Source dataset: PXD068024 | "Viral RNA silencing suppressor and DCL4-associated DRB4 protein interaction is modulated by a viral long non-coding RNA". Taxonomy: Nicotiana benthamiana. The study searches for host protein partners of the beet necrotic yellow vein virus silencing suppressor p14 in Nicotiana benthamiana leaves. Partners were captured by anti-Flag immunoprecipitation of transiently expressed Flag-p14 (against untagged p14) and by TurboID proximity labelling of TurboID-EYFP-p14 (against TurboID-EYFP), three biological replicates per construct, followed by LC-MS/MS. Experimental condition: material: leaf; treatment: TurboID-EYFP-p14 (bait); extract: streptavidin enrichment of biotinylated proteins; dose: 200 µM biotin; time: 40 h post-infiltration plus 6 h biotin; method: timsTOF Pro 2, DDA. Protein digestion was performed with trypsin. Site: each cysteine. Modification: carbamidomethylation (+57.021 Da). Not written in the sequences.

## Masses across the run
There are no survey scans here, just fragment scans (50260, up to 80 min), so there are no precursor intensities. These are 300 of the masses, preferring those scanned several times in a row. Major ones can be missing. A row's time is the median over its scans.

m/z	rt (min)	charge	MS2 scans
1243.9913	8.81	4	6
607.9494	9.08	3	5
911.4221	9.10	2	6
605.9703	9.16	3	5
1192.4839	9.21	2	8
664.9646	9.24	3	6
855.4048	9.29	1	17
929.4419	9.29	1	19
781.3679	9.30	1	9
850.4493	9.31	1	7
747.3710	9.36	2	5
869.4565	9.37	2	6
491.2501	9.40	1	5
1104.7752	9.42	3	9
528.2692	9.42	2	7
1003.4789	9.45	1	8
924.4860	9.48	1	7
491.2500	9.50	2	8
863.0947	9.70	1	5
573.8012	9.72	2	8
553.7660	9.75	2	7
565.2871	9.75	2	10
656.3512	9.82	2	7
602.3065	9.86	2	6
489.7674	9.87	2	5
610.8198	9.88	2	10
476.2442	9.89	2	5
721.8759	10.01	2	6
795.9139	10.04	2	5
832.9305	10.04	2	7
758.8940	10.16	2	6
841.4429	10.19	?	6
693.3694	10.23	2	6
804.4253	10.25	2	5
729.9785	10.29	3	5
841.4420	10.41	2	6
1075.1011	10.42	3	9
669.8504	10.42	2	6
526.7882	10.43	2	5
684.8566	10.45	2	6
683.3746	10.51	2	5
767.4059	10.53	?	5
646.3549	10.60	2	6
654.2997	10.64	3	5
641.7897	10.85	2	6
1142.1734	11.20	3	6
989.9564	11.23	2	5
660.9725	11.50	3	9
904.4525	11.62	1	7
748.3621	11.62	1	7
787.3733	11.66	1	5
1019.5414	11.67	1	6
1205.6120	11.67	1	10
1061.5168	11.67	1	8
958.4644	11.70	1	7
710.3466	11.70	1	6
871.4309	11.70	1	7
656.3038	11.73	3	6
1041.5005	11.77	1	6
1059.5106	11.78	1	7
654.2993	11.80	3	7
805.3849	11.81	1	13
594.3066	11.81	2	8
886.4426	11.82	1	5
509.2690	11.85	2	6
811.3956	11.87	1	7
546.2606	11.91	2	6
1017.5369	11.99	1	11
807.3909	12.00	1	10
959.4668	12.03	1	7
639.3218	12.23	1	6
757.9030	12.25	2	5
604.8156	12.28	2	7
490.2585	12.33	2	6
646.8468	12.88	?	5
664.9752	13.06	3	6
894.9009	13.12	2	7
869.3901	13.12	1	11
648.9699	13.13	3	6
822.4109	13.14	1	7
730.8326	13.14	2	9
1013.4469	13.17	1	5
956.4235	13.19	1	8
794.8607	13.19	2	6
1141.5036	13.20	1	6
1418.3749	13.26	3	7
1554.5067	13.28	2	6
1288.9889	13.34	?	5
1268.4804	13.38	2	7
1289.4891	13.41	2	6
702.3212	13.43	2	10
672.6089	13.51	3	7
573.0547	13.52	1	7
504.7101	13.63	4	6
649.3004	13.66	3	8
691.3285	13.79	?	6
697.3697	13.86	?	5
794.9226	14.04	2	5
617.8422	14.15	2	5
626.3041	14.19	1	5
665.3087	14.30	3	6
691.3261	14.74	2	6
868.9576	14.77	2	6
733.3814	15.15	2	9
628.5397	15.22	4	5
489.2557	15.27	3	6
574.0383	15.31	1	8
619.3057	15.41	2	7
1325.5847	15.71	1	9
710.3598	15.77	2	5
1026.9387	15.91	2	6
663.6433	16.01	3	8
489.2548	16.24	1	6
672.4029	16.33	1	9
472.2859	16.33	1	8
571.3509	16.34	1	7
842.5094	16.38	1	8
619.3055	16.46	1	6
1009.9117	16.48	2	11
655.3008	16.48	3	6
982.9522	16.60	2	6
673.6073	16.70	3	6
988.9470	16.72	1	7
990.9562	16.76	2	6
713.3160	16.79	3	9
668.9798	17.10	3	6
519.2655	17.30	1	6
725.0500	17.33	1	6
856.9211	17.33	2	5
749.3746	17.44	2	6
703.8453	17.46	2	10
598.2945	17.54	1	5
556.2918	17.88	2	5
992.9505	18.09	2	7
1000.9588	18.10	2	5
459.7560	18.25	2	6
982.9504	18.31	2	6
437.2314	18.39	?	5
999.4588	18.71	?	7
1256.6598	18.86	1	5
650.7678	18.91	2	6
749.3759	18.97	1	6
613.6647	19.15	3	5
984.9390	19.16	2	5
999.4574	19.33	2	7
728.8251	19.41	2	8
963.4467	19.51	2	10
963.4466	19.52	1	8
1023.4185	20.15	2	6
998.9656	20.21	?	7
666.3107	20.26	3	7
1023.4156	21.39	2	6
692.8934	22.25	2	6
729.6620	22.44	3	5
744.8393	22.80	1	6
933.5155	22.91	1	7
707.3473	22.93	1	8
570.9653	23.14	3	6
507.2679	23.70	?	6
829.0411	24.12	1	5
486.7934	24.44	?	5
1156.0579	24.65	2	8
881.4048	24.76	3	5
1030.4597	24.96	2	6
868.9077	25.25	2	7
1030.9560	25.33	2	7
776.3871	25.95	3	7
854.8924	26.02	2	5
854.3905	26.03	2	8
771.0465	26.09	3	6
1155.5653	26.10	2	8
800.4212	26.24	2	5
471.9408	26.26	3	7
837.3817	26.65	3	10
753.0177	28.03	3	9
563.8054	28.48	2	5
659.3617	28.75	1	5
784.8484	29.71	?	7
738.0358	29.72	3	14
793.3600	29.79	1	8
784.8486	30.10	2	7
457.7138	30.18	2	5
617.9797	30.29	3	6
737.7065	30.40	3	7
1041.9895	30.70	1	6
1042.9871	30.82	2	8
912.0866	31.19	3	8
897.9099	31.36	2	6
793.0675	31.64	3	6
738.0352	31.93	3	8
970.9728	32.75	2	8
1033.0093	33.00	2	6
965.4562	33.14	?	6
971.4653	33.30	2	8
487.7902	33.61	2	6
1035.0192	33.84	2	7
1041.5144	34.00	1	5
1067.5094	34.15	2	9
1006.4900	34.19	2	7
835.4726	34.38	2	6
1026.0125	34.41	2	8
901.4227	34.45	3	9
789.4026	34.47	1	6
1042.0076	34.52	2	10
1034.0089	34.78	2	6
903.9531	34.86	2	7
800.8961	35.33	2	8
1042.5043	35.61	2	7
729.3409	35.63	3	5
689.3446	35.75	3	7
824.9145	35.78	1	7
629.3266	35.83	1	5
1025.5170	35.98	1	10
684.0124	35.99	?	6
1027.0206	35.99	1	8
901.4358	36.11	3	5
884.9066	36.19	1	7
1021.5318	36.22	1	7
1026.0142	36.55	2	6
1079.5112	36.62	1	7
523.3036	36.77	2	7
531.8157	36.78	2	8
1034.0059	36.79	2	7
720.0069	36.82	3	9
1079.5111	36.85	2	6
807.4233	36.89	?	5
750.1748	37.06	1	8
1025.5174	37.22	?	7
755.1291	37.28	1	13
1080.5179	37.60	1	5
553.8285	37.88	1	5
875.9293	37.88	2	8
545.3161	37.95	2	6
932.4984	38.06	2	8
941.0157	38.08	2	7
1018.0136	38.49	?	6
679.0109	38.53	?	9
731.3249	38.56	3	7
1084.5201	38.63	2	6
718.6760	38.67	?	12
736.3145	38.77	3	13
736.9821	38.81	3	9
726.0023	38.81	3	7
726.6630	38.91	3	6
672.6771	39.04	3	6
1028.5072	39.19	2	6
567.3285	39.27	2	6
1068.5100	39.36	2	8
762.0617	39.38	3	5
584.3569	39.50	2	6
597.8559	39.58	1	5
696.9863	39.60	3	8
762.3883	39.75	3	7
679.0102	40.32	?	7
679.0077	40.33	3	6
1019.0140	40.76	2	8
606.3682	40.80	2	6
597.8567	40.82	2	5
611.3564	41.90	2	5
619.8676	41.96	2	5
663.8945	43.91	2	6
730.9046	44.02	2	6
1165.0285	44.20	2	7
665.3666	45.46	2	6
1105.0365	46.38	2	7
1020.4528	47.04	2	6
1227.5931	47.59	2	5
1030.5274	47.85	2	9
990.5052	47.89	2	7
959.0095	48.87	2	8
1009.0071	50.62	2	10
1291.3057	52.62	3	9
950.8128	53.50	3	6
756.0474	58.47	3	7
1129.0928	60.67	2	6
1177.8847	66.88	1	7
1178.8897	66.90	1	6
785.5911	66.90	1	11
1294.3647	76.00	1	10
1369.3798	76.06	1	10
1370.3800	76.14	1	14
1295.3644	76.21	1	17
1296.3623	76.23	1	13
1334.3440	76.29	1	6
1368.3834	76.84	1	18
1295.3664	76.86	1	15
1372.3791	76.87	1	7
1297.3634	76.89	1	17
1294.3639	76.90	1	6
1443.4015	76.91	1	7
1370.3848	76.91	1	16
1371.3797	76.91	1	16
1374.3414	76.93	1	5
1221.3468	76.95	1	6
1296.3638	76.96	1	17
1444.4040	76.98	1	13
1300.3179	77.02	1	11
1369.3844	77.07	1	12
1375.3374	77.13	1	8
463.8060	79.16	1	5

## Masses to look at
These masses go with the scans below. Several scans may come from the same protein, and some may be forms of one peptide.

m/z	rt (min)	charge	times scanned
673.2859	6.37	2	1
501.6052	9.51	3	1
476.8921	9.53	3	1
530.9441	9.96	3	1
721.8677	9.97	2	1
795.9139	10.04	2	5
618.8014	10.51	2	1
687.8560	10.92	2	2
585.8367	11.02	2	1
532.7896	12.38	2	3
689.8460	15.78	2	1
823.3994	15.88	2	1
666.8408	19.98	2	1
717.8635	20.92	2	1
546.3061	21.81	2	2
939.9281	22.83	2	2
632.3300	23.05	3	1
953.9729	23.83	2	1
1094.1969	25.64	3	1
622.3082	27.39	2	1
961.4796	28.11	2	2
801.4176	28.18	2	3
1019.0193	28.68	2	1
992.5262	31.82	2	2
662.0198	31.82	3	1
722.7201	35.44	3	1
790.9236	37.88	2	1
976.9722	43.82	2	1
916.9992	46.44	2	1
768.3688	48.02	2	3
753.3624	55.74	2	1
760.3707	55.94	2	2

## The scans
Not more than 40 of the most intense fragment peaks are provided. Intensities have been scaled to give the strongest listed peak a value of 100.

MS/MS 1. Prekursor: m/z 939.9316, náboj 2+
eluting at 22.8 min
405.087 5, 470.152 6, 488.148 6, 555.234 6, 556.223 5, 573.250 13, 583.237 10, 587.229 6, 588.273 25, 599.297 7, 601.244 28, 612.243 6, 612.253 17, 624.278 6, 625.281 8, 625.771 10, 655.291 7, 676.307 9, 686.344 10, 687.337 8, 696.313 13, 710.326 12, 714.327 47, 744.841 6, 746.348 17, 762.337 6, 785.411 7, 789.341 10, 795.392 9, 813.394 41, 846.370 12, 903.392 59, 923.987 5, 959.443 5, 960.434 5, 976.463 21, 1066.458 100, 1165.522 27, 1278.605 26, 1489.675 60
Fragment matches: y5 588.273 | y7 +NS 789.341 | y8 +G 846.370 | y9 +G 903.392 | y10 +Y 1066.458 | y11 +V 1165.522 | y12 +L 1278.605 | b6 601.244 | b7 +L 714.327 | b8 +V 813.394 | b9 +Y 976.463 | y13-H2O 2+ 687.337 | b5-H2O 470.152 | b6-H2O 583.237 | b7-H2O 696.313 | b8-H2O 795.392 | b9-NH3 959.443 | a6 573.250
Peptide: DGQ[Deamidated]EGLLVYGGNSPSNDR
Certainty: probable
Lower-ranked matches: nothing close
Protein: Nitrile-specifier protein 5-like (LOC104239929, A0A1U7Y167, Nicotiana sylvestris)

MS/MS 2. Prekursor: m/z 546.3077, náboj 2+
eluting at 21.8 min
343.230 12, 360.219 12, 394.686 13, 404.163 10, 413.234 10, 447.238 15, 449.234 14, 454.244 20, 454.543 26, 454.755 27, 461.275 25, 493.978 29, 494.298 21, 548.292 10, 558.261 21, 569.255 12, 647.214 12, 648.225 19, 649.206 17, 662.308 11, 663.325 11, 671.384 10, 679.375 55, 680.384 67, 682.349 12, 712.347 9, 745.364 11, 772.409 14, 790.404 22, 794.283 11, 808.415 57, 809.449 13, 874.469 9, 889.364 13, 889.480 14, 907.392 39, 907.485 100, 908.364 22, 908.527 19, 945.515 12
Fragment matches: y4 494.298 | y6 +GQ 679.375 | y7 +E 808.415 | y8 +V 907.485 | y8 2+ 454.244 | b4 413.234 | b9 945.515 | y7-H2O 790.404 | y8-H2O 889.480
Peptide: AIVEGQFLSK
Certainty: probable
Lower-ranked matches: nothing close
Protein: Xylulose kinase (LOC104237648, A0A1U7XKI8, Nicotiana sylvestris)

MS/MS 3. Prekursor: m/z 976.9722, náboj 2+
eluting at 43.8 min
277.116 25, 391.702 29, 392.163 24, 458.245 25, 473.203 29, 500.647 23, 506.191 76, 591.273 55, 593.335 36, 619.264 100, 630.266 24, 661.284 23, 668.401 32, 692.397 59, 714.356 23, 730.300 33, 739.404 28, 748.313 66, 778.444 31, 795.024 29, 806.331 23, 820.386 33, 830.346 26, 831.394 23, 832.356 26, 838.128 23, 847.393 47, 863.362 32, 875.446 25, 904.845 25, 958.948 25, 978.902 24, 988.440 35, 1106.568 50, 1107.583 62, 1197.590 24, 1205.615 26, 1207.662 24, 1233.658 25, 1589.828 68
Fragment matches: y5 593.335 | y6 +V 692.397 | y10 1106.568 | b2 +FE 277.116 | b4 +ND 506.191 | b5 +I 619.264 | b6 +E 748.313 | b7 +V 847.393 | b6-H2O 730.300 | b7-NH3 830.346 | a5 591.273
Peptide: FENDIEVGEEVVLMTTK
Certainty: probable
Lower-ranked matches: nothing close
Protein: H/ACA ribonucleoprotein complex subunit 4-like (LOC107814582, A0A1S4C2X0, Nicotiana tabacum)

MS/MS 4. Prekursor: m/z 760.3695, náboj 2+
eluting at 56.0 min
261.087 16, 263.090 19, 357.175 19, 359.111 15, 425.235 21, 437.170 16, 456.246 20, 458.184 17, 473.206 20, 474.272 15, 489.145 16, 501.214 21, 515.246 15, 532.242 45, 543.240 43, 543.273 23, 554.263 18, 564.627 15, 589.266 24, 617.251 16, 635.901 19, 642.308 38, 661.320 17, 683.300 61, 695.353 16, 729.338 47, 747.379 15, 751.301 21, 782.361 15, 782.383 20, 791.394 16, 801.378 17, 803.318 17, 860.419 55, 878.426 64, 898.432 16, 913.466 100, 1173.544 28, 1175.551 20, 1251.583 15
Fragment matches: y7 791.394 | y8 +S 878.426 | b6 543.240 | b7 +V 642.308 | b8 +S 729.338 | b10 +AI 913.466 | b12 +ME 1173.544 | y5-H2O 589.266 | y8-H2O 860.419 | b9-H2O 782.361 | a6 515.246
Peptide: AADGDIVSAIMELTN
Certainty: probable
Lower-ranked matches: nothing close
Protein: a variant or close relative of Nascent polypeptide-associated complex subunit alpha-like protein 1 isoform X1 (LOC104235724, A0A1U7XMX6, Nicotiana sylvestris)

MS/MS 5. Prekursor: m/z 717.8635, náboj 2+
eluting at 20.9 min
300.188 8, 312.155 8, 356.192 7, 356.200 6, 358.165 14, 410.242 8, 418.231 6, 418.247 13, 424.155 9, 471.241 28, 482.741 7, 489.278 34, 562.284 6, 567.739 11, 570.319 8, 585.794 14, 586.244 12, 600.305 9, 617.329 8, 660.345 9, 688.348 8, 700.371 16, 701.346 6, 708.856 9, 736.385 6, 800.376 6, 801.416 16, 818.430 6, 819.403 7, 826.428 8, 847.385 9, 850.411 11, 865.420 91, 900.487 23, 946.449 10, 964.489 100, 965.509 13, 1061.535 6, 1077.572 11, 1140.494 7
Fragment matches: y4 418.247 | y5 +A 489.278 | y6 +Q 617.329 | y8 +M[Oxidation]T 865.420 | y9 +V 964.489 | y9 2+ 482.741 | y10 +L 1077.572 | y12 2+ +IE 660.345 | b3 +DIE 358.165 | b4 +L 471.241 | b5 +V 570.319 | b8 +M[Oxidation]TQ 946.449 | y6-NH3 600.305 | y7-H2O 700.371 | y7-NH3 701.346 | y8-CH4SO 801.416 | y9-CH4SO 900.487 | b7-H2O 800.376 | prec-H2O 2+ 708.856 | int. QAGV 356.192
Peptide: DIELVM[Oxidation]TQAGVSR
Certainty: secure
Lower-ranked matches: nothing close
Protein: Nascent polypeptide-associated complex subunit alpha-like protein 1 isoform X1 (LOC104235724, A0A1U7XMX6, Nicotiana sylvestris)

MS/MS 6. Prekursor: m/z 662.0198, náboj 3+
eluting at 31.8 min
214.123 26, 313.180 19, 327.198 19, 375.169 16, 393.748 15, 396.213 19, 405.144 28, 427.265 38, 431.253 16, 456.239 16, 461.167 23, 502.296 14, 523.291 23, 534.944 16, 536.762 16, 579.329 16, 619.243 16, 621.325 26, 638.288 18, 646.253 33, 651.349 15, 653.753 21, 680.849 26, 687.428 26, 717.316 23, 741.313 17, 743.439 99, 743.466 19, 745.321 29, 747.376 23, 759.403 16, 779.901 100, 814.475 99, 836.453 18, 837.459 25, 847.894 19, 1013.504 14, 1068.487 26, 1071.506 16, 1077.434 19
Fragment matches: y4 431.253 | y5 +A 502.296 | y8 +GLA 743.439 | y9 +A 814.475 | y15 2+ 680.849 | y17 2+ +PT 779.901 | y18 2+ +L 836.453 | b11 1071.506 | int. M[Oxidation]VAG 375.169
Peptide: NVVLPTGGDAM[Oxidation]VAGLAAANVK
Certainty: probable
Lower-ranked matches: nothing close
Protein: H/ACA ribonucleoprotein complex subunit 4-like (LOC107814582, A0A1S4C2X0, Nicotiana tabacum)

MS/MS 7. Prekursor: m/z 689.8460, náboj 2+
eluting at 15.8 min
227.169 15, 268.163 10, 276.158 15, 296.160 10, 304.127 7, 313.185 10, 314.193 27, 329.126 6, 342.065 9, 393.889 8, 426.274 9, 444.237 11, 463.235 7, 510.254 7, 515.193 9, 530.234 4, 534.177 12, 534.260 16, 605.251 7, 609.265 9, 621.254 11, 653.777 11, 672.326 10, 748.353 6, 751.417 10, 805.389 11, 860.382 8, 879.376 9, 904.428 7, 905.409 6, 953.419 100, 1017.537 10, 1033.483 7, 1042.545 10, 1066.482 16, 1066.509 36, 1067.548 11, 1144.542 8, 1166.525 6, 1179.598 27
Fragment matches: y2 +EK 276.158 | y8 953.419 | y9 +I 1066.509 | y10 +L 1179.598 | b3 +AQL 313.185 | b4 +I 426.274 | y7-NH3 879.376 | b3-NH3 296.160
Peptide: AQLIGQYEAEEK
Certainty: probable
Lower-ranked matches: nothing close
Protein: Uncharacterized protein LOC104217940 isoform X1 (LOC104217940, A0A1U7VJS7, Nicotiana sylvestris)

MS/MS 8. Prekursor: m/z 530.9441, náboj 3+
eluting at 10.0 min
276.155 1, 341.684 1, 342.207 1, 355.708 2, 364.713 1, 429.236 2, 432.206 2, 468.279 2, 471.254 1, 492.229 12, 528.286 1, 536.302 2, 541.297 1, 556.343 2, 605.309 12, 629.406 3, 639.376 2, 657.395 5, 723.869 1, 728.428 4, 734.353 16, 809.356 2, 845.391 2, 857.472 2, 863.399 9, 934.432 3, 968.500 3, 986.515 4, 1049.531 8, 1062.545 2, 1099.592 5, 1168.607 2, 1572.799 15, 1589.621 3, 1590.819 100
Fragment matches: y2 +EK 276.155 | y4 +SE 492.229 | y5 +L 605.309 | y6 +E 734.353 | y7 +E 863.399 | y7 2+ 432.206 | y8 +A 934.432 | b5 556.343 | b6 +T 657.395 | b7 +A 728.428 | b7 2+ 364.713 | b8 +E 857.472 | b8 2+ 429.236 | b9 +E 986.515 | b10 +L 1099.592 | y7-H2O 845.391 | b4-NH3 468.279 | b6-H2O 639.376 | b7-H2O 2+ 355.708 | b9-H2O 968.500 | b10-H2O 2+ 541.297 | b11-H2O 1168.607 | prec 1590.819
Peptide: KKLDATAEELSEEK
Certainty: secure
Lower-ranked matches: nothing close
Protein: Malate dehydrogenase (MD1, Q9FSF0, Nicotiana tabacum)

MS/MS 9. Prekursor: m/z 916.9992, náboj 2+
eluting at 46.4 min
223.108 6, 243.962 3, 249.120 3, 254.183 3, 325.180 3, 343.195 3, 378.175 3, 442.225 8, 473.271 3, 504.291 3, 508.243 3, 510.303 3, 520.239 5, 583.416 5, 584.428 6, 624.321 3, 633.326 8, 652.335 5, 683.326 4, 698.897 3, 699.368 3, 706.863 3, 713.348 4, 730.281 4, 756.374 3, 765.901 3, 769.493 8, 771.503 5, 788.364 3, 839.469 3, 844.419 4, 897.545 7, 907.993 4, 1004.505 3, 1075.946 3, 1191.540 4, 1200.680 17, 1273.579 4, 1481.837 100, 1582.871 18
Fragment matches: y5 583.416 | y6 +W 769.493 | y7 +Q 897.545 | y10 +DTS 1200.680 | y13 +PAI 1481.837 | y14 +T 1582.871 | b5 520.239 | b6 +I 633.326 | a2 223.108 | prec-H2O 2+ 907.993 | int. WPIL 510.303
Peptide: SYTPAIDTSQWPILLK
Certainty: favoured
Lower-ranked matches: nothing close
Protein: H/ACA ribonucleoprotein complex subunit 4-like (LOC107814582, A0A1S4C2X0, Nicotiana tabacum), if the peptide is right

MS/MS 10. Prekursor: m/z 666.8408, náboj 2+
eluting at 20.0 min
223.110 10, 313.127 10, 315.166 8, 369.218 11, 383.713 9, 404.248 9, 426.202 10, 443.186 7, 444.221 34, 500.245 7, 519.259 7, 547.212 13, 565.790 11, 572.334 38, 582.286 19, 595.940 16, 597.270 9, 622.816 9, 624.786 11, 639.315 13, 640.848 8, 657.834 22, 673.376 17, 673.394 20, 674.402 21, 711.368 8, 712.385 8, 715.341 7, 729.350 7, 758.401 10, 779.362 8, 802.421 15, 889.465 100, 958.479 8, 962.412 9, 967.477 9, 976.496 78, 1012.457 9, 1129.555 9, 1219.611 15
Fragment matches: y4 404.248 | y6 +PA 572.334 | y7 +T 673.394 | y8 +E 802.421 | y9 +S 889.465 | y10 +S 976.496 | y12 +GW 1219.611 | b4 444.221 | b11 1129.555 | y10-H2O 958.479 | b10-H2O 1012.457 | prec-H2O 2+ 657.834
Peptide: LGWSSETPATVGK
Certainty: secure
Lower-ranked matches: nothing close
Protein: RING-type E3 ubiquitin transferase (LOC104227599, A0A1U7WVB3, Nicotiana sylvestris)

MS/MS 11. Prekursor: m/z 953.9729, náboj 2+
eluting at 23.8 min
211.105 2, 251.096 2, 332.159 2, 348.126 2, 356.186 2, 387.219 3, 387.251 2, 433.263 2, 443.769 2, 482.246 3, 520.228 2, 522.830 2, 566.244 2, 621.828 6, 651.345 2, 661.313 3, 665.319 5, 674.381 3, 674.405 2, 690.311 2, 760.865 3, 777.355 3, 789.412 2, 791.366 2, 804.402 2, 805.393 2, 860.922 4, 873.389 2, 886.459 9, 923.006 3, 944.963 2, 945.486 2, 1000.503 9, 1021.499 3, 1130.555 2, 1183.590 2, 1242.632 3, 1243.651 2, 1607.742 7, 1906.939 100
Fragment matches: y5 674.381 | y6 +D 789.412 | y7 +P 886.459 | y8 +N 1000.503 | y10 +LE 1242.632 | y10 2+ 621.828 | y12 2+ +YD 760.865 | y13 +S 1607.742 | y14 2+ +I 860.922 | b4 387.219 | b6 +YD 665.319 | b9 +LEN 1021.499 | prec-H2O 2+ 944.963 | prec 1906.939
Peptide: VSISYDLENPDIEKER
Certainty: secure
Lower-ranked matches: nothing close
Protein: Zinc finger CCHC domain-containing protein 10-like isoform X1 (LOC104218926, A0A1U7VSA3, Nicotiana sylvestris)

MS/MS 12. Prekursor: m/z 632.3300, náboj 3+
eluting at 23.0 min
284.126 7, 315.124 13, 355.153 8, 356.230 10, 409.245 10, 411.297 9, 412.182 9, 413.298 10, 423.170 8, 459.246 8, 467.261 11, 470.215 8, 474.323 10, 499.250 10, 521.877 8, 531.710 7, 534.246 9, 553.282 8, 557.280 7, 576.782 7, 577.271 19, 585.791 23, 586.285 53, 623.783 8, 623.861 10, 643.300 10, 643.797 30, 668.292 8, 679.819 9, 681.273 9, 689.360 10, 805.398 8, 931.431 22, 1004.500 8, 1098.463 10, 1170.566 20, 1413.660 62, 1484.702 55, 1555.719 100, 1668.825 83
Fragment matches: y3 +HFR 459.246 | y7 931.431 | y10 +PAA 1170.566 | y10 2+ 585.791 | y11 2+ +D 643.300 | y13 +GA 1413.660 | y14 +A 1484.702 | y15 +A 1555.719 | y16 +L 1668.825 | b4 411.297 | y10-H2O 2+ 576.782 | y10-NH3 2+ 577.271 | int. ADP 284.126
Peptide: LILAAGADPAAQDTQHFR
Certainty: probable
Lower-ranked matches: nothing close
Protein: RING-type E3 ubiquitin transferase (LOC104227599, A0A1U7WVB3, Nicotiana sylvestris)

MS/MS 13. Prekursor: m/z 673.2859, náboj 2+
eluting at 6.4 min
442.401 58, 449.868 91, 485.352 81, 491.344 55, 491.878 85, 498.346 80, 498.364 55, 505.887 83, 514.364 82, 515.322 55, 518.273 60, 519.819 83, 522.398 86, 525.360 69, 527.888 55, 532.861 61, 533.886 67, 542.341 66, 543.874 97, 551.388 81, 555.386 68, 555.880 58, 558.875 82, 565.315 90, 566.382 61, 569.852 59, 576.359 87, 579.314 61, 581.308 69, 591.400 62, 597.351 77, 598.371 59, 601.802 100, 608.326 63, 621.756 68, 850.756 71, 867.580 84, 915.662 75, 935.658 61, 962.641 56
Fragment matches: no ion series assigned
Peptide: unassigned

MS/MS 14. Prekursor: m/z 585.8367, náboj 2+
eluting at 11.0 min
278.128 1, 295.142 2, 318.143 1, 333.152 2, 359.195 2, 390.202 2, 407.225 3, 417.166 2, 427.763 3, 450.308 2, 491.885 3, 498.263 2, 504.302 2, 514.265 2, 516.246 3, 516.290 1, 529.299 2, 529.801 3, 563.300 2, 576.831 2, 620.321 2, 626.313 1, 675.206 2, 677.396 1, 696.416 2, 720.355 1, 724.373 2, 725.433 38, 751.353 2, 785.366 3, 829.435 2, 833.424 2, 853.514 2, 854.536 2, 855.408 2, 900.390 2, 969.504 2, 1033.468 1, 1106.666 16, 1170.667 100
Fragment matches: y7 725.433 | y8 +K 853.514 | y10 2+ +GM[Oxidation] 529.299 | b3 +LGM[Oxidation] 318.143 | y5-NH3 498.263 | prec-H2O 2+ 576.831 | prec 1170.667
Peptide: LGM[Oxidation]KPIPGVSR
Certainty: probable
Lower-ranked matches: nothing close
Protein: Nascent polypeptide-associated complex subunit alpha-like protein 1 isoform X1 (LOC104235724, A0A1U7XMX6, Nicotiana sylvestris)

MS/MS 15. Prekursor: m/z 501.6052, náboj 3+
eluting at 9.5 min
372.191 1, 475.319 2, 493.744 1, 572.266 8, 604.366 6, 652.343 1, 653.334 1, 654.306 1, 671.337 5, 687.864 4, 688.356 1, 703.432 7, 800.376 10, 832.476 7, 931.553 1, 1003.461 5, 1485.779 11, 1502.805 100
Fragment matches: y4 475.319 | y5 +E 604.366 | y6 +V 703.432 | y7 +E 832.476 | y8 +V 931.553 | y12 2+ 652.343 | y13 2+ +A 687.864 | b4 372.191 | b6 +EA 572.266 | b7 +V 671.337 | b8 +E 800.376 | b7-H2O 653.334 | b7-NH3 654.306 | prec 1502.805
Peptide: KAGDEAVEVEVTKK
Certainty: secure
Lower-ranked matches: nothing close
Protein: H/ACA ribonucleoprotein complex subunit 4-like (LOC107814582, A0A1S4C2X0, Nicotiana tabacum)

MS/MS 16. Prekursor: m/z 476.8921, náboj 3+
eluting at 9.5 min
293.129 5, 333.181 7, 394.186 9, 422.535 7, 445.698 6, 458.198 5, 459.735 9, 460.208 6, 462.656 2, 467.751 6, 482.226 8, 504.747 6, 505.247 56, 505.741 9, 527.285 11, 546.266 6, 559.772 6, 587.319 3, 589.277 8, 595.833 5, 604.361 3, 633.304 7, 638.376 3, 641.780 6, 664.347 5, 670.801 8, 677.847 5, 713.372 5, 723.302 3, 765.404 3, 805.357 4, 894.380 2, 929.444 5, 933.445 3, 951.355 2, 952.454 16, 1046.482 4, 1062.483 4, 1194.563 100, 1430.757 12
Fragment matches: y5 527.285 | y6 +H 664.347 | y7 +T 765.404 | y10 2+ +GGE 504.747 | y11 +W 1194.563 | y12 2+ +A 633.304 | y12 3+ 422.535 | b12 2+ 641.780 | y9-H2O 933.445 | y11-NH3 2+ 589.277
Peptide: YAWGGETHHSVGK
Certainty: secure
Lower-ranked matches: nothing close
Protein: RING-type E3 ubiquitin transferase (LOC104227599, A0A1U7WVB3, Nicotiana sylvestris)

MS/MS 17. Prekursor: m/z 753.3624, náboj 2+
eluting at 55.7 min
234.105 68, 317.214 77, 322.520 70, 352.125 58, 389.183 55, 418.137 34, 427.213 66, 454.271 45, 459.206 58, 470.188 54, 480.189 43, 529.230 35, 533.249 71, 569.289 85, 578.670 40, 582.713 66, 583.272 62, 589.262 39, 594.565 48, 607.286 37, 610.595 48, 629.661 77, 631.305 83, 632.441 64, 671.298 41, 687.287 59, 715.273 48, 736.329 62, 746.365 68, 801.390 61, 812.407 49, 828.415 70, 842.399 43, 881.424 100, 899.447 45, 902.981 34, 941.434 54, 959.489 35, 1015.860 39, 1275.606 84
Fragment matches: y2 +TN 234.105 | y5 +MEL 607.286 | b6 529.230 | b10 899.447 | y4-NH3 459.206 | y5-H2O 589.262 | y9-H2O 959.489 | b10-H2O 881.424
Peptide: GADGDIVSAIMELTN
Certainty: uncertain
Lower-ranked matches: nothing close
Protein: Nascent polypeptide-associated complex subunit alpha-like protein 1 isoform X1 (LOC104235724, A0A1U7XMX6, Nicotiana sylvestris), if the peptide is right

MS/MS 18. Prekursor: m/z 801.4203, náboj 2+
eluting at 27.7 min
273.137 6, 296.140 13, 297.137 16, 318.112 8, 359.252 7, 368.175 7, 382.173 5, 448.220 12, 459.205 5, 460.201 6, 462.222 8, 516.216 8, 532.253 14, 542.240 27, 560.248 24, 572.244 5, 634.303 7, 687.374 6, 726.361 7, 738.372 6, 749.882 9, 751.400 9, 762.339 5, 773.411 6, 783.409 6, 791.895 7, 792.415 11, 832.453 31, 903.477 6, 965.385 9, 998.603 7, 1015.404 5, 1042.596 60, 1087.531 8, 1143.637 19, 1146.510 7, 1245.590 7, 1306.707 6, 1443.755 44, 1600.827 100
Fragment matches: y8 832.453 | y10 +PL 1042.596 | y11 +T 1143.637 | y12 +Y 1306.707 | y13 +H 1443.755 | b3 +TGH 296.140 | b4 +Y 459.205 | b5 +T 560.248 | b12 1245.590 | b5-H2O 542.240 | a5 532.253 | prec-H2O 2+ 792.415
Peptide: TGHYTPLPSGFSPLK
Certainty: probable
Lower-ranked matches: nothing close
Protein: H/ACA ribonucleoprotein complex subunit 4-like (LOC107814582, A0A1S4C2X0, Nicotiana tabacum)

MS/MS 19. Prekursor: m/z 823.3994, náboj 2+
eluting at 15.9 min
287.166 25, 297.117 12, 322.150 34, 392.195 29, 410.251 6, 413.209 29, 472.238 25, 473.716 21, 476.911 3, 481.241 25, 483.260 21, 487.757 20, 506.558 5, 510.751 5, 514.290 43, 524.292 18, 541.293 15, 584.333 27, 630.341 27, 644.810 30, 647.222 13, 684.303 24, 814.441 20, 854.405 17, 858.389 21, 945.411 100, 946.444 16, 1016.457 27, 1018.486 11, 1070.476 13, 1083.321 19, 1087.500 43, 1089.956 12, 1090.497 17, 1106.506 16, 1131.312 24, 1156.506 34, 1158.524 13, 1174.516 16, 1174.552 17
Fragment matches: y7 858.389 | y8 +S 945.411 | y9 +A 1016.457 | y10 +A 1087.500 | y11 +S 1174.516 | b7 630.341 | b12 1106.506 | y10-NH3 1070.476 | y11-H2O 1156.506 | b6-H2O 541.293
Peptide: LSSALSAASSACDHIR
Certainty: probable
Lower-ranked matches: nothing close
Protein: Malate dehydrogenase (MD1, Q9FSF0, Nicotiana tabacum)

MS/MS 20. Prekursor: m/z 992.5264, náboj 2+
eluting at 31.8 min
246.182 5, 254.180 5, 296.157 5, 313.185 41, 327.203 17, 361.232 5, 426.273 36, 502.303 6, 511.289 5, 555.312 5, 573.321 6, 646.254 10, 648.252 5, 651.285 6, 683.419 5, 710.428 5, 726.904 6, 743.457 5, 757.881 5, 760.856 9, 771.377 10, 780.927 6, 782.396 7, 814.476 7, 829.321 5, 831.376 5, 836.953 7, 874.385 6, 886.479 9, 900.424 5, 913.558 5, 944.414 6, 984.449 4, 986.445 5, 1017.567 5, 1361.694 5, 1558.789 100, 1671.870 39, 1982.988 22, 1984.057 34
Fragment matches: y2 +VK 246.182 | y5 +AAN 502.303 | y9 814.476 | y10 +V 913.558 | y17 1558.789 | y18 +L 1671.870 | b3 +NVV 313.185 | b4 +L 426.273 | y17-NH3 2+ 771.377 | b3-NH3 296.157 | prec 1984.057 | int. LAAA 327.203
Peptide: NVVLPTGGDAM[Oxidation]VAGLAAANVK
Certainty: probable
Lower-ranked matches: nothing close
Protein: H/ACA ribonucleoprotein complex subunit 4-like (LOC107814582, A0A1S4C2X0, Nicotiana tabacum)

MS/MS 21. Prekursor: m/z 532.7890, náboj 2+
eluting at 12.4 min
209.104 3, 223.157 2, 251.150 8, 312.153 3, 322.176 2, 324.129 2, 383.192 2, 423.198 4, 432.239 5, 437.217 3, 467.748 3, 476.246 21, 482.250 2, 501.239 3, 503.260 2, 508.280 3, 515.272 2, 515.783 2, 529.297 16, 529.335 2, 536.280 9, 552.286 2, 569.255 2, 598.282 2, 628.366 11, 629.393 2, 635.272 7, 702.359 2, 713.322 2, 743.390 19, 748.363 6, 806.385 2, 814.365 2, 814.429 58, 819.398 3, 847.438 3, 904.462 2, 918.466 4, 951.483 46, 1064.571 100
Fragment matches: y4 432.239 | y5 +P 529.297 | y6 +V 628.366 | y7 +D 743.390 | y8 +A 814.429 | y9 +H 951.483 | y9 2+ 476.246 | b2 +LH 251.150 | b4 +AD 437.217 | b5 +V 536.280 | b7 +PD 748.363 | b8 +V 847.438 | b9 +A 918.466 | a2 223.157 | prec 1064.571 | int. HA 209.104 | int. DVP 312.153 | int. HAD 324.129 | int. ADVP 383.192 | int. HADV 423.198
Peptide: LHADVPDVAK
Certainty: secure
Lower-ranked matches: nothing close
Protein: H/ACA ribonucleoprotein complex subunit 4-like (LOC107814582, A0A1S4C2X0, Nicotiana tabacum)

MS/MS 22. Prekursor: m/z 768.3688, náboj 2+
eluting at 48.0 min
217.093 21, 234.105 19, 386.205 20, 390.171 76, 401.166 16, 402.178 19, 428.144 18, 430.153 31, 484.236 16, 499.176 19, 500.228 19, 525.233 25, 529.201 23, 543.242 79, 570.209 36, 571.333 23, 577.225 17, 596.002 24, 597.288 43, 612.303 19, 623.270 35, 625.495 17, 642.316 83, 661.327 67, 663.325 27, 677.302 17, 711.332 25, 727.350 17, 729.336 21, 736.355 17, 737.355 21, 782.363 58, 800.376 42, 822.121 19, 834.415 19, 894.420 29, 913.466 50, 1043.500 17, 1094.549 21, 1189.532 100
Compared with scan 4, the neutral mass is about 16.00 Da heavier. The peaks in common include that scan's b6, b7, b8 and b10. Shifted by that mass: scan 4's b12 to 1189.532, y8 to 894.420.
Fragment matches: y2 +TN 234.105 | y5 +M[Oxidation]EL 623.270 | y6 +I 736.355 | y8 +SA 894.420 | b5 430.153 | b6 +I 543.242 | b7 +V 642.316 | b8 +S 729.336 | b9 +A 800.376 | b10 +I 913.466 | b12 +M[Oxidation]E 1189.532 | b6-H2O 525.233 | b8-H2O 711.332 | b9-H2O 782.363 | int. IM[Oxidation]E 390.171 | int. DGDI 401.166
Peptide: AADGDIVSAIM[Oxidation]ELTN
Certainty: secure
Lower-ranked matches: nothing close
Protein: a variant or close relative of Nascent polypeptide-associated complex subunit alpha-like protein 1 isoform X1 (LOC104235724, A0A1U7XMX6, Nicotiana sylvestris)

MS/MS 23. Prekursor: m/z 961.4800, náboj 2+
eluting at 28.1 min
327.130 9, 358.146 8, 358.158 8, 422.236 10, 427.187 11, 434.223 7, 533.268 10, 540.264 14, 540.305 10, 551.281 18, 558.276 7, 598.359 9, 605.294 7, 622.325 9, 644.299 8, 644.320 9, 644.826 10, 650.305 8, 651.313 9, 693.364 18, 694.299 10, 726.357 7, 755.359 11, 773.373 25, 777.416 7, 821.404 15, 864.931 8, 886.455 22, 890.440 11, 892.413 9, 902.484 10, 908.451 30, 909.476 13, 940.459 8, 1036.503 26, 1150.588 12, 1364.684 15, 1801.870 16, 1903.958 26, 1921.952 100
Fragment matches: y3 +QFK 422.236 | y4 +E 551.281 | y5 +A 622.325 | y6 +A 693.364 | y7 +Q 821.404 | y8 +S 908.451 | y9 +Q 1036.503 | y12 +SQL 1364.684 | y13 2+ +S 726.357 | b3 +IED 358.158 | b5 +LS 558.276 | b7 +SQ 773.373 | b8 +L 886.455 | y4-H2O 533.268 | y5-NH3 605.294 | y8-H2O 890.440 | b5-H2O 540.264 | b7-H2O 755.359 | prec 1921.952
Peptide: IEDLSSQLQSQAAEQFK
Certainty: secure
Lower-ranked matches: nothing close
Protein: Nascent polypeptide-associated complex subunit alpha-like protein 1 isoform X1 (LOC104235724, A0A1U7XMX6, Nicotiana sylvestris)

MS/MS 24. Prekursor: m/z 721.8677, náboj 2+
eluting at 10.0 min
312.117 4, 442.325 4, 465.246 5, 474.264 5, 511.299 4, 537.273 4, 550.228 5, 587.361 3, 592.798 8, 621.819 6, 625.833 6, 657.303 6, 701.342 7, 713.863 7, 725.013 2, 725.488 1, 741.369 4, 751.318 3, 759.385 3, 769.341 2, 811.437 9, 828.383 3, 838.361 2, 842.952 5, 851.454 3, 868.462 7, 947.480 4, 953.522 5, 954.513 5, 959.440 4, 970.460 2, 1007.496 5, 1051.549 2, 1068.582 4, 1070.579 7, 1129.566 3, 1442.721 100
Fragment matches: y4 474.264 | y5 +I 587.361 | y7 +HS 811.437 | y8 +G 868.462 | y10 +TV 1068.582 | b8 769.341 | y10-NH3 1051.549 | y12-H2O 2+ 625.833 | b9-H2O 838.361 | prec 1442.721
Peptide: SSAETVGHSIPTTR
Certainty: probable
Lower-ranked matches: nothing close
Protein: Uncharacterized protein LOC104217940 isoform X1 (LOC104217940, A0A1U7VJS7, Nicotiana sylvestris)

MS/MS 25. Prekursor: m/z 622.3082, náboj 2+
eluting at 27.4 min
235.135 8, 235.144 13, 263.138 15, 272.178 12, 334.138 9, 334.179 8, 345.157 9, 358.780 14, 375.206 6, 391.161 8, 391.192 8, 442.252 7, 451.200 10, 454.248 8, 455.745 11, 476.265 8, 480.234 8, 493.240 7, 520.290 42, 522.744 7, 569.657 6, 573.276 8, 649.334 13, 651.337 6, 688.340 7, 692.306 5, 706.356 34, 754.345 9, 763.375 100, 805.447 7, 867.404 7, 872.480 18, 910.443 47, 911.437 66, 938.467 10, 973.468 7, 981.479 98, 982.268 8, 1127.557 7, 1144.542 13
Fragment matches: y4 520.290 | y5 +E 649.334 | y6 +G 706.356 | y7 +G 763.375 | y8 +F 910.443 | y9 +A 981.479 | y10 +Y 1144.542 | b2 +VY 263.138 | b3 +A 334.179 | y6-H2O 688.340 | a2 235.144 | int. GEF 334.138 | int. FGGE 391.161
Peptide: VYAFGGEFTPR
Certainty: secure
Lower-ranked matches: nothing close
Protein: Nitrile-specifier protein 5-like (LOC104239929, A0A1U7Y167, Nicotiana sylvestris)

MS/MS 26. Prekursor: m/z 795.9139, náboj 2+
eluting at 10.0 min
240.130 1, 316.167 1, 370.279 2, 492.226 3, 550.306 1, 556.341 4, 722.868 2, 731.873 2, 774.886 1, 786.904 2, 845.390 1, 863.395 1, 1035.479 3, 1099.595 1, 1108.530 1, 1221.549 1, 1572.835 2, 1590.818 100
The same neutral mass as scan 8, in a different charge state and at about the same time. The peaks in common include that scan's b5, b10, y4 and y7.
Fragment matches: y4 492.226 | y7 +EEL 863.395 | y9 +TA 1035.479 | y11 +DA 1221.549 | y13 2+ +KL 731.873 | b3 +KKL 370.279 | b5 +DA 556.341 | b10 1099.595 | b10 2+ 550.306 | b13 2+ +SEE 722.868 | y7-H2O 845.390 | prec-H2O 2+ 786.904 | prec 1590.818
Peptide: KKLDATAEELSEEK
Certainty: probable
Lower-ranked matches: nothing close
Protein: Malate dehydrogenase (MD1, Q9FSF0, Nicotiana tabacum)

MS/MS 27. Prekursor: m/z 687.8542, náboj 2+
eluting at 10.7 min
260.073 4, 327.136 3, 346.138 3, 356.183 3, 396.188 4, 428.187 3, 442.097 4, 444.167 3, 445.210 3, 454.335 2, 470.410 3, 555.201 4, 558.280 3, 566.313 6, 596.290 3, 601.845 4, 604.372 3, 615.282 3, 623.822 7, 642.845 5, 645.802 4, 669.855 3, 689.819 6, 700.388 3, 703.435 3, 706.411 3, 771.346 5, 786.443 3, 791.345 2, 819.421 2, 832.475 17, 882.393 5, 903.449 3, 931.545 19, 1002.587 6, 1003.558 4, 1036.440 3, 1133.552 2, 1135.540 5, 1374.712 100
Compared with scan 15, the neutral mass is about 128.10 Da lighter. Recurring here: that scan's y5, y6, y7 and y8. Moved by the same mass, divided by the ion's charge: that scan's b6 to 444.167 (b5 here), y13 2+ to 623.822 (y11 2+ here).
Fragment matches: y5 604.372 | y6 +V 703.435 | y7 +E 832.475 | y8 +V 931.545 | y9 +A 1002.587 | y10 2+ +E 566.313 | y11 2+ +D 623.822 | b5 444.167 | b8 +VEV 771.346 | b9-H2O 882.393 | prec 1374.712
Peptide: AGDEAVEVEVTKK
Certainty: secure
Lower-ranked matches: nothing close
Protein: H/ACA ribonucleoprotein complex subunit 4-like (LOC107814582, A0A1S4C2X0, Nicotiana tabacum)

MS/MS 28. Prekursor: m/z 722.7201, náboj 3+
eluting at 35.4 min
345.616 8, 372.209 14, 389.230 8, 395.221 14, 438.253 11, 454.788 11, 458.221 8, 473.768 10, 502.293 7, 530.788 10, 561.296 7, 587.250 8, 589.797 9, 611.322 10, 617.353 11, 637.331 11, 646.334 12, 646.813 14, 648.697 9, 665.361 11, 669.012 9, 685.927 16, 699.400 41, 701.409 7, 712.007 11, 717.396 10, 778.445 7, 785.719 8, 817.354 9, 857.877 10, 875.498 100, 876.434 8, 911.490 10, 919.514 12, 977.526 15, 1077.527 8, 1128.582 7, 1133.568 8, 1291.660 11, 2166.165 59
Fragment matches: y4 502.293 | y5 +Y 665.361 | y6 +I 778.445 | y7 +P 875.498 | y7 2+ 438.253 | y8 2+ +A 473.768 | y9 2+ +N 530.788 | y15 2+ 919.514 | b4 458.221 | b6 +KI 699.400 | b11 1291.660 | b11 2+ 646.334 | b11-H2O 2+ 637.331
Peptide: LTNEKIPYFNAPIYLQNK
Certainty: secure
Lower-ranked matches: nothing close
Protein: H/ACA ribonucleoprotein complex subunit (LOC104246230, A0A1U7Y847, Nicotiana sylvestris)

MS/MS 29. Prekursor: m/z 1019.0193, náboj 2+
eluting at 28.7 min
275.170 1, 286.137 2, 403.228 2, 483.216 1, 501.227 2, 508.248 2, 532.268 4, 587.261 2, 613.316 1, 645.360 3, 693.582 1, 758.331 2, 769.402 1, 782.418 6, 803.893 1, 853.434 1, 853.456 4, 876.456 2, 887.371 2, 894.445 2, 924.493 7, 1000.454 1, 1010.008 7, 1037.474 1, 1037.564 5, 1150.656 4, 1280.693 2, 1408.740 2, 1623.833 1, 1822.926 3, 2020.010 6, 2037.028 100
Fragment matches: y2 +QK 275.170 | y3 +Q 403.228 | y4 +E 532.268 | y5 +L 645.360 | y6 +H 782.418 | y7 +A 853.456 | y8 +A 924.493 | y9 +L 1037.564 | y10 +L 1150.656 | y12 +EE 1408.740 | y14 +SQ 1623.833 | y15 2+ +Q 876.456 | y16 +A 1822.926 | b3 +[Acetyl]-TAA 286.137 | b5 +QS 501.227 | b7 +QE 758.331 | b8 +E 887.371 | b9 +L 1000.454 | y14-NH3 2+ 803.893 | b5-H2O 483.216 | prec-H2O 2+ 1010.008 | prec 2037.028 | int. HLEQ 508.248
Peptide: [Acetyl]-TAAQSQEELLAAHLEQQK
Certainty: secure
Lower-ranked matches: nothing close
Protein: a variant or close relative of Nascent polypeptide-associated complex subunit alpha-like protein 1 isoform X1 (LOC104235724, A0A1U7XMX6, Nicotiana sylvestris)

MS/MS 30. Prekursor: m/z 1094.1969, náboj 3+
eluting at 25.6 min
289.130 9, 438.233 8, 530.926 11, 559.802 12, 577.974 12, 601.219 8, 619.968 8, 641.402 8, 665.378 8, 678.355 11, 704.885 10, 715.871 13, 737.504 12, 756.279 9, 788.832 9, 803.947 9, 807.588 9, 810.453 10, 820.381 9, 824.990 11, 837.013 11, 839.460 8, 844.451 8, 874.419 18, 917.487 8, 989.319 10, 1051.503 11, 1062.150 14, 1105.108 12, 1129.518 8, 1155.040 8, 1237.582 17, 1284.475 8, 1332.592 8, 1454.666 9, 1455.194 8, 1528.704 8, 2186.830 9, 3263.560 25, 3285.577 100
Fragment matches: y8 874.419 | y12 1332.592 | b18 2+ 917.487 | b28 2+ 1454.666 | b7-H2O 678.355 | b17-H2O 2+ 844.451
Peptide: APNLSNVISKPEPSTVAQDDEDVDETGVEPK
Certainty: uncertain
Lower-ranked matches: nothing close
Protein: Nascent polypeptide-associated complex subunit alpha-like protein 1 isoform X1 (LOC104235724, A0A1U7XMX6, Nicotiana sylvestris), if the peptide is right

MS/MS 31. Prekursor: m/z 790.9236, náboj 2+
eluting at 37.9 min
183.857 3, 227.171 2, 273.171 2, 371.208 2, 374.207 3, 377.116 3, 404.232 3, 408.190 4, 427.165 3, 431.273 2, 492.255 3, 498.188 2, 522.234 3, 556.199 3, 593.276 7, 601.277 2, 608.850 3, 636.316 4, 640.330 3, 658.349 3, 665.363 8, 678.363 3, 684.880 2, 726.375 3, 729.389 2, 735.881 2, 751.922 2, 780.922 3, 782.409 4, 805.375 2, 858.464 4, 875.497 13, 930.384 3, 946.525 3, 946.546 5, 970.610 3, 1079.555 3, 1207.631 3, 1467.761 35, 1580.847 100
Fragment matches: y5 665.363 | y7 +PI 875.497 | y12 1467.761 | b3 +IPY 374.207 | b9 1079.555 | y7-NH3 858.464 | prec-NH3 2+ 782.409 | prec 1580.847 | int. PYF 408.190 | int. PYFN 522.234 | int. PIYLQN 729.389
Peptide: IPYFNAPIYLQNK
Certainty: secure
Lower-ranked matches: nothing close
Protein: H/ACA ribonucleoprotein complex subunit (LOC104246230, A0A1U7Y847, Nicotiana sylvestris)

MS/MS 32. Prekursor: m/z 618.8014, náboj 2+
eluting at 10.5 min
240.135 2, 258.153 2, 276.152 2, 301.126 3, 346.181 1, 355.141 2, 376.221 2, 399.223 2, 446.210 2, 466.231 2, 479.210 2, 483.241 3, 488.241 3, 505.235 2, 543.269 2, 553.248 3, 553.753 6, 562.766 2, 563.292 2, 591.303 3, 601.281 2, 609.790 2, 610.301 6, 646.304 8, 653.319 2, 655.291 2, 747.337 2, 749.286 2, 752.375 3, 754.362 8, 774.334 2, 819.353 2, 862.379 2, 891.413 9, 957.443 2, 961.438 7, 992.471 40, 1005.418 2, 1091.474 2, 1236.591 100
Fragment matches: y2 +EK 276.152 | y5 +TDV 591.303 | y6 +Y 754.362 | y7 +H 891.413 | y7 2+ 446.210 | y8 +T 992.471 | b3 +LMT 346.181 | b4 +H 483.241 | b5 +Y 646.304 | b6 +T 747.337 | b7 +D 862.379 | b8 +V 961.438 | y9-H2O 2+ 553.248 | y9-NH3 2+ 553.753 | prec-H2O 2+ 609.790 | prec 1236.591
Peptide: LMTHYTDVEK
Certainty: secure
Lower-ranked matches: nothing close
Protein: RING-type E3 ubiquitin transferase (LOC104227599, A0A1U7WVB3, Nicotiana sylvestris)

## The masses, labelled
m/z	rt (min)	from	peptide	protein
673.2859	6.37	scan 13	no label	-
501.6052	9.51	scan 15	KAGDEAVEVEVTKK	H/ACA ribonucleoprotein complex subunit 4-like (A0A1S4C2X0)
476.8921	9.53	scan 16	YAWGGETHHSVGK	RING-type E3 ubiquitin transferase (A0A1U7WVB3)
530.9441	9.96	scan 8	KKLDATAEELSEEK	MD1
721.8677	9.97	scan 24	SSAETVGHSIPTTR	Uncharacterized protein LOC104217940 isoform X1 (A0A1U7VJS7)
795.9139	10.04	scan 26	KKLDATAEELSEEK	MD1
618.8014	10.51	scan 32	LMTHYTDVEK	RING-type E3 ubiquitin transferase (A0A1U7WVB3)
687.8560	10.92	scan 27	AGDEAVEVEVTKK	H/ACA ribonucleoprotein complex subunit 4-like (A0A1S4C2X0)
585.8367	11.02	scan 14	LGM[Oxidation]KPIPGVSR	Nascent polypeptide-associated complex subunit alpha-like protein 1 isoform X1 (A0A1U7XMX6)
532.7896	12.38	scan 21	LHADVPDVAK	H/ACA ribonucleoprotein complex subunit 4-like (A0A1S4C2X0)
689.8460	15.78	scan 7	AQLIGQYEAEEK	Uncharacterized protein LOC104217940 isoform X1 (A0A1U7VJS7)
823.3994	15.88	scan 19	LSSALSAASSACDHIR	MD1
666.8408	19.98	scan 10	LGWSSETPATVGK	RING-type E3 ubiquitin transferase (A0A1U7WVB3)
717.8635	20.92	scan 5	DIELVM[Oxidation]TQAGVSR	Nascent polypeptide-associated complex subunit alpha-like protein 1 isoform X1 (A0A1U7XMX6)
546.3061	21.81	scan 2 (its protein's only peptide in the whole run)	AIVEGQFLSK	Xylulose kinase (A0A1U7XKI8) (rests on one peptide)
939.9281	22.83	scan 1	DGQ[Deamidated]EGLLVYGGNSPSNDR	Nitrile-specifier protein 5-like (A0A1U7Y167)
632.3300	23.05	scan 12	LILAAGADPAAQDTQHFR	RING-type E3 ubiquitin transferase (A0A1U7WVB3)
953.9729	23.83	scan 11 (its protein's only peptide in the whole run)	VSISYDLENPDIEKER	Zinc finger CCHC domain-containing protein 10-like isoform X1 (A0A1U7VSA3) (rests on one peptide)
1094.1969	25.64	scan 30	APNLSNVISKPEPSTVAQDDEDVDETGVEPK (uncertain)	Nascent polypeptide-associated complex subunit alpha-like protein 1 isoform X1 (A0A1U7XMX6), if the peptide is right
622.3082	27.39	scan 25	VYAFGGEFTPR	Nitrile-specifier protein 5-like (A0A1U7Y167)
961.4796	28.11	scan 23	IEDLSSQLQSQAAEQFK	Nascent polypeptide-associated complex subunit alpha-like protein 1 isoform X1 (A0A1U7XMX6)
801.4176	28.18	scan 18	TGHYTPLPSGFSPLK	H/ACA ribonucleoprotein complex subunit 4-like (A0A1S4C2X0)
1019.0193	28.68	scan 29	[Acetyl]-TAAQSQEELLAAHLEQQK	a variant or close relative of Nascent polypeptide-associated complex subunit alpha-like protein 1 isoform X1 (A0A1U7XMX6)
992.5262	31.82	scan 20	NVVLPTGGDAM[Oxidation]VAGLAAANVK	H/ACA ribonucleoprotein complex subunit 4-like (A0A1S4C2X0)
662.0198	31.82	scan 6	NVVLPTGGDAM[Oxidation]VAGLAAANVK	H/ACA ribonucleoprotein complex subunit 4-like (A0A1S4C2X0)
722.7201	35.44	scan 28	LTNEKIPYFNAPIYLQNK	H/ACA ribonucleoprotein complex subunit (A0A1U7Y847)
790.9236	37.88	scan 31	IPYFNAPIYLQNK	H/ACA ribonucleoprotein complex subunit (A0A1U7Y847)
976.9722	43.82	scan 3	FENDIEVGEEVVLMTTK	H/ACA ribonucleoprotein complex subunit 4-like (A0A1S4C2X0)
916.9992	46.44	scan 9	SYTPAIDTSQWPILLK (uncertain)	H/ACA ribonucleoprotein complex subunit 4-like (A0A1S4C2X0), if the peptide is right
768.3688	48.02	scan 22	AADGDIVSAIM[Oxidation]ELTN	a variant or close relative of Nascent polypeptide-associated complex subunit alpha-like protein 1 isoform X1 (A0A1U7XMX6)
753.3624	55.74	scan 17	GADGDIVSAIMELTN (uncertain)	Nascent polypeptide-associated complex subunit alpha-like protein 1 isoform X1 (A0A1U7XMX6), if the peptide is right
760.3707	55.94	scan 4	AADGDIVSAIMELTN	a variant or close relative of Nascent polypeptide-associated complex subunit alpha-like protein 1 isoform X1 (A0A1U7XMX6)

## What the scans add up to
- Scans 1 and 25: 2 peptides of Nitrile-specifier protein 5-like (LOC104239929, A0A1U7Y167, Nicotiana sylvestris). These scans cover residues 34-44 and 294-311 of its 324 residues.
- Scans 3, 6, 15, 18, 20, 21 and 27: 6 peptides of H/ACA ribonucleoprotein complex subunit 4-like (LOC107814582, A0A1S4C2X0, Nicotiana tabacum). These scans cover residues 72-86, 165-174, 329-345, 421-441 and 500-513 of its 601 residues. Scan 9 may belong here too.
- Scans 4, 5, 14, 22, 23 and 29: 5 peptides of Nascent polypeptide-associated complex subunit alpha-like protein 1 isoform X1 (LOC104235724, A0A1U7XMX6, Nicotiana sylvestris) or of its close relatives. Scans 17 and 30 may belong here too.
- Scans 7 and 24: 2 peptides of Uncharacterized protein LOC104217940 isoform X1 (LOC104217940, A0A1U7VJS7, Nicotiana sylvestris). These scans cover residues 273-284 and 476-489 of its 689 residues.
- Scans 8, 19 and 26: 2 peptides of Malate dehydrogenase (MD1, Q9FSF0, Nicotiana tabacum). These scans cover residues 241-256 and 311-324 of its 332 residues.
- Scans 10, 12, 16 and 32: 4 peptides of RING-type E3 ubiquitin transferase (LOC104227599, A0A1U7WVB3, Nicotiana sylvestris). These scans cover residues 709-726, 1069-1081, 1195-1207 and 1292-1301 of its 1625 residues.
- Scans 28 and 31: 2 peptides of H/ACA ribonucleoprotein complex subunit (LOC104246230, A0A1U7Y847, Nicotiana sylvestris). These scans cover residues 62-79 of its 188 residues.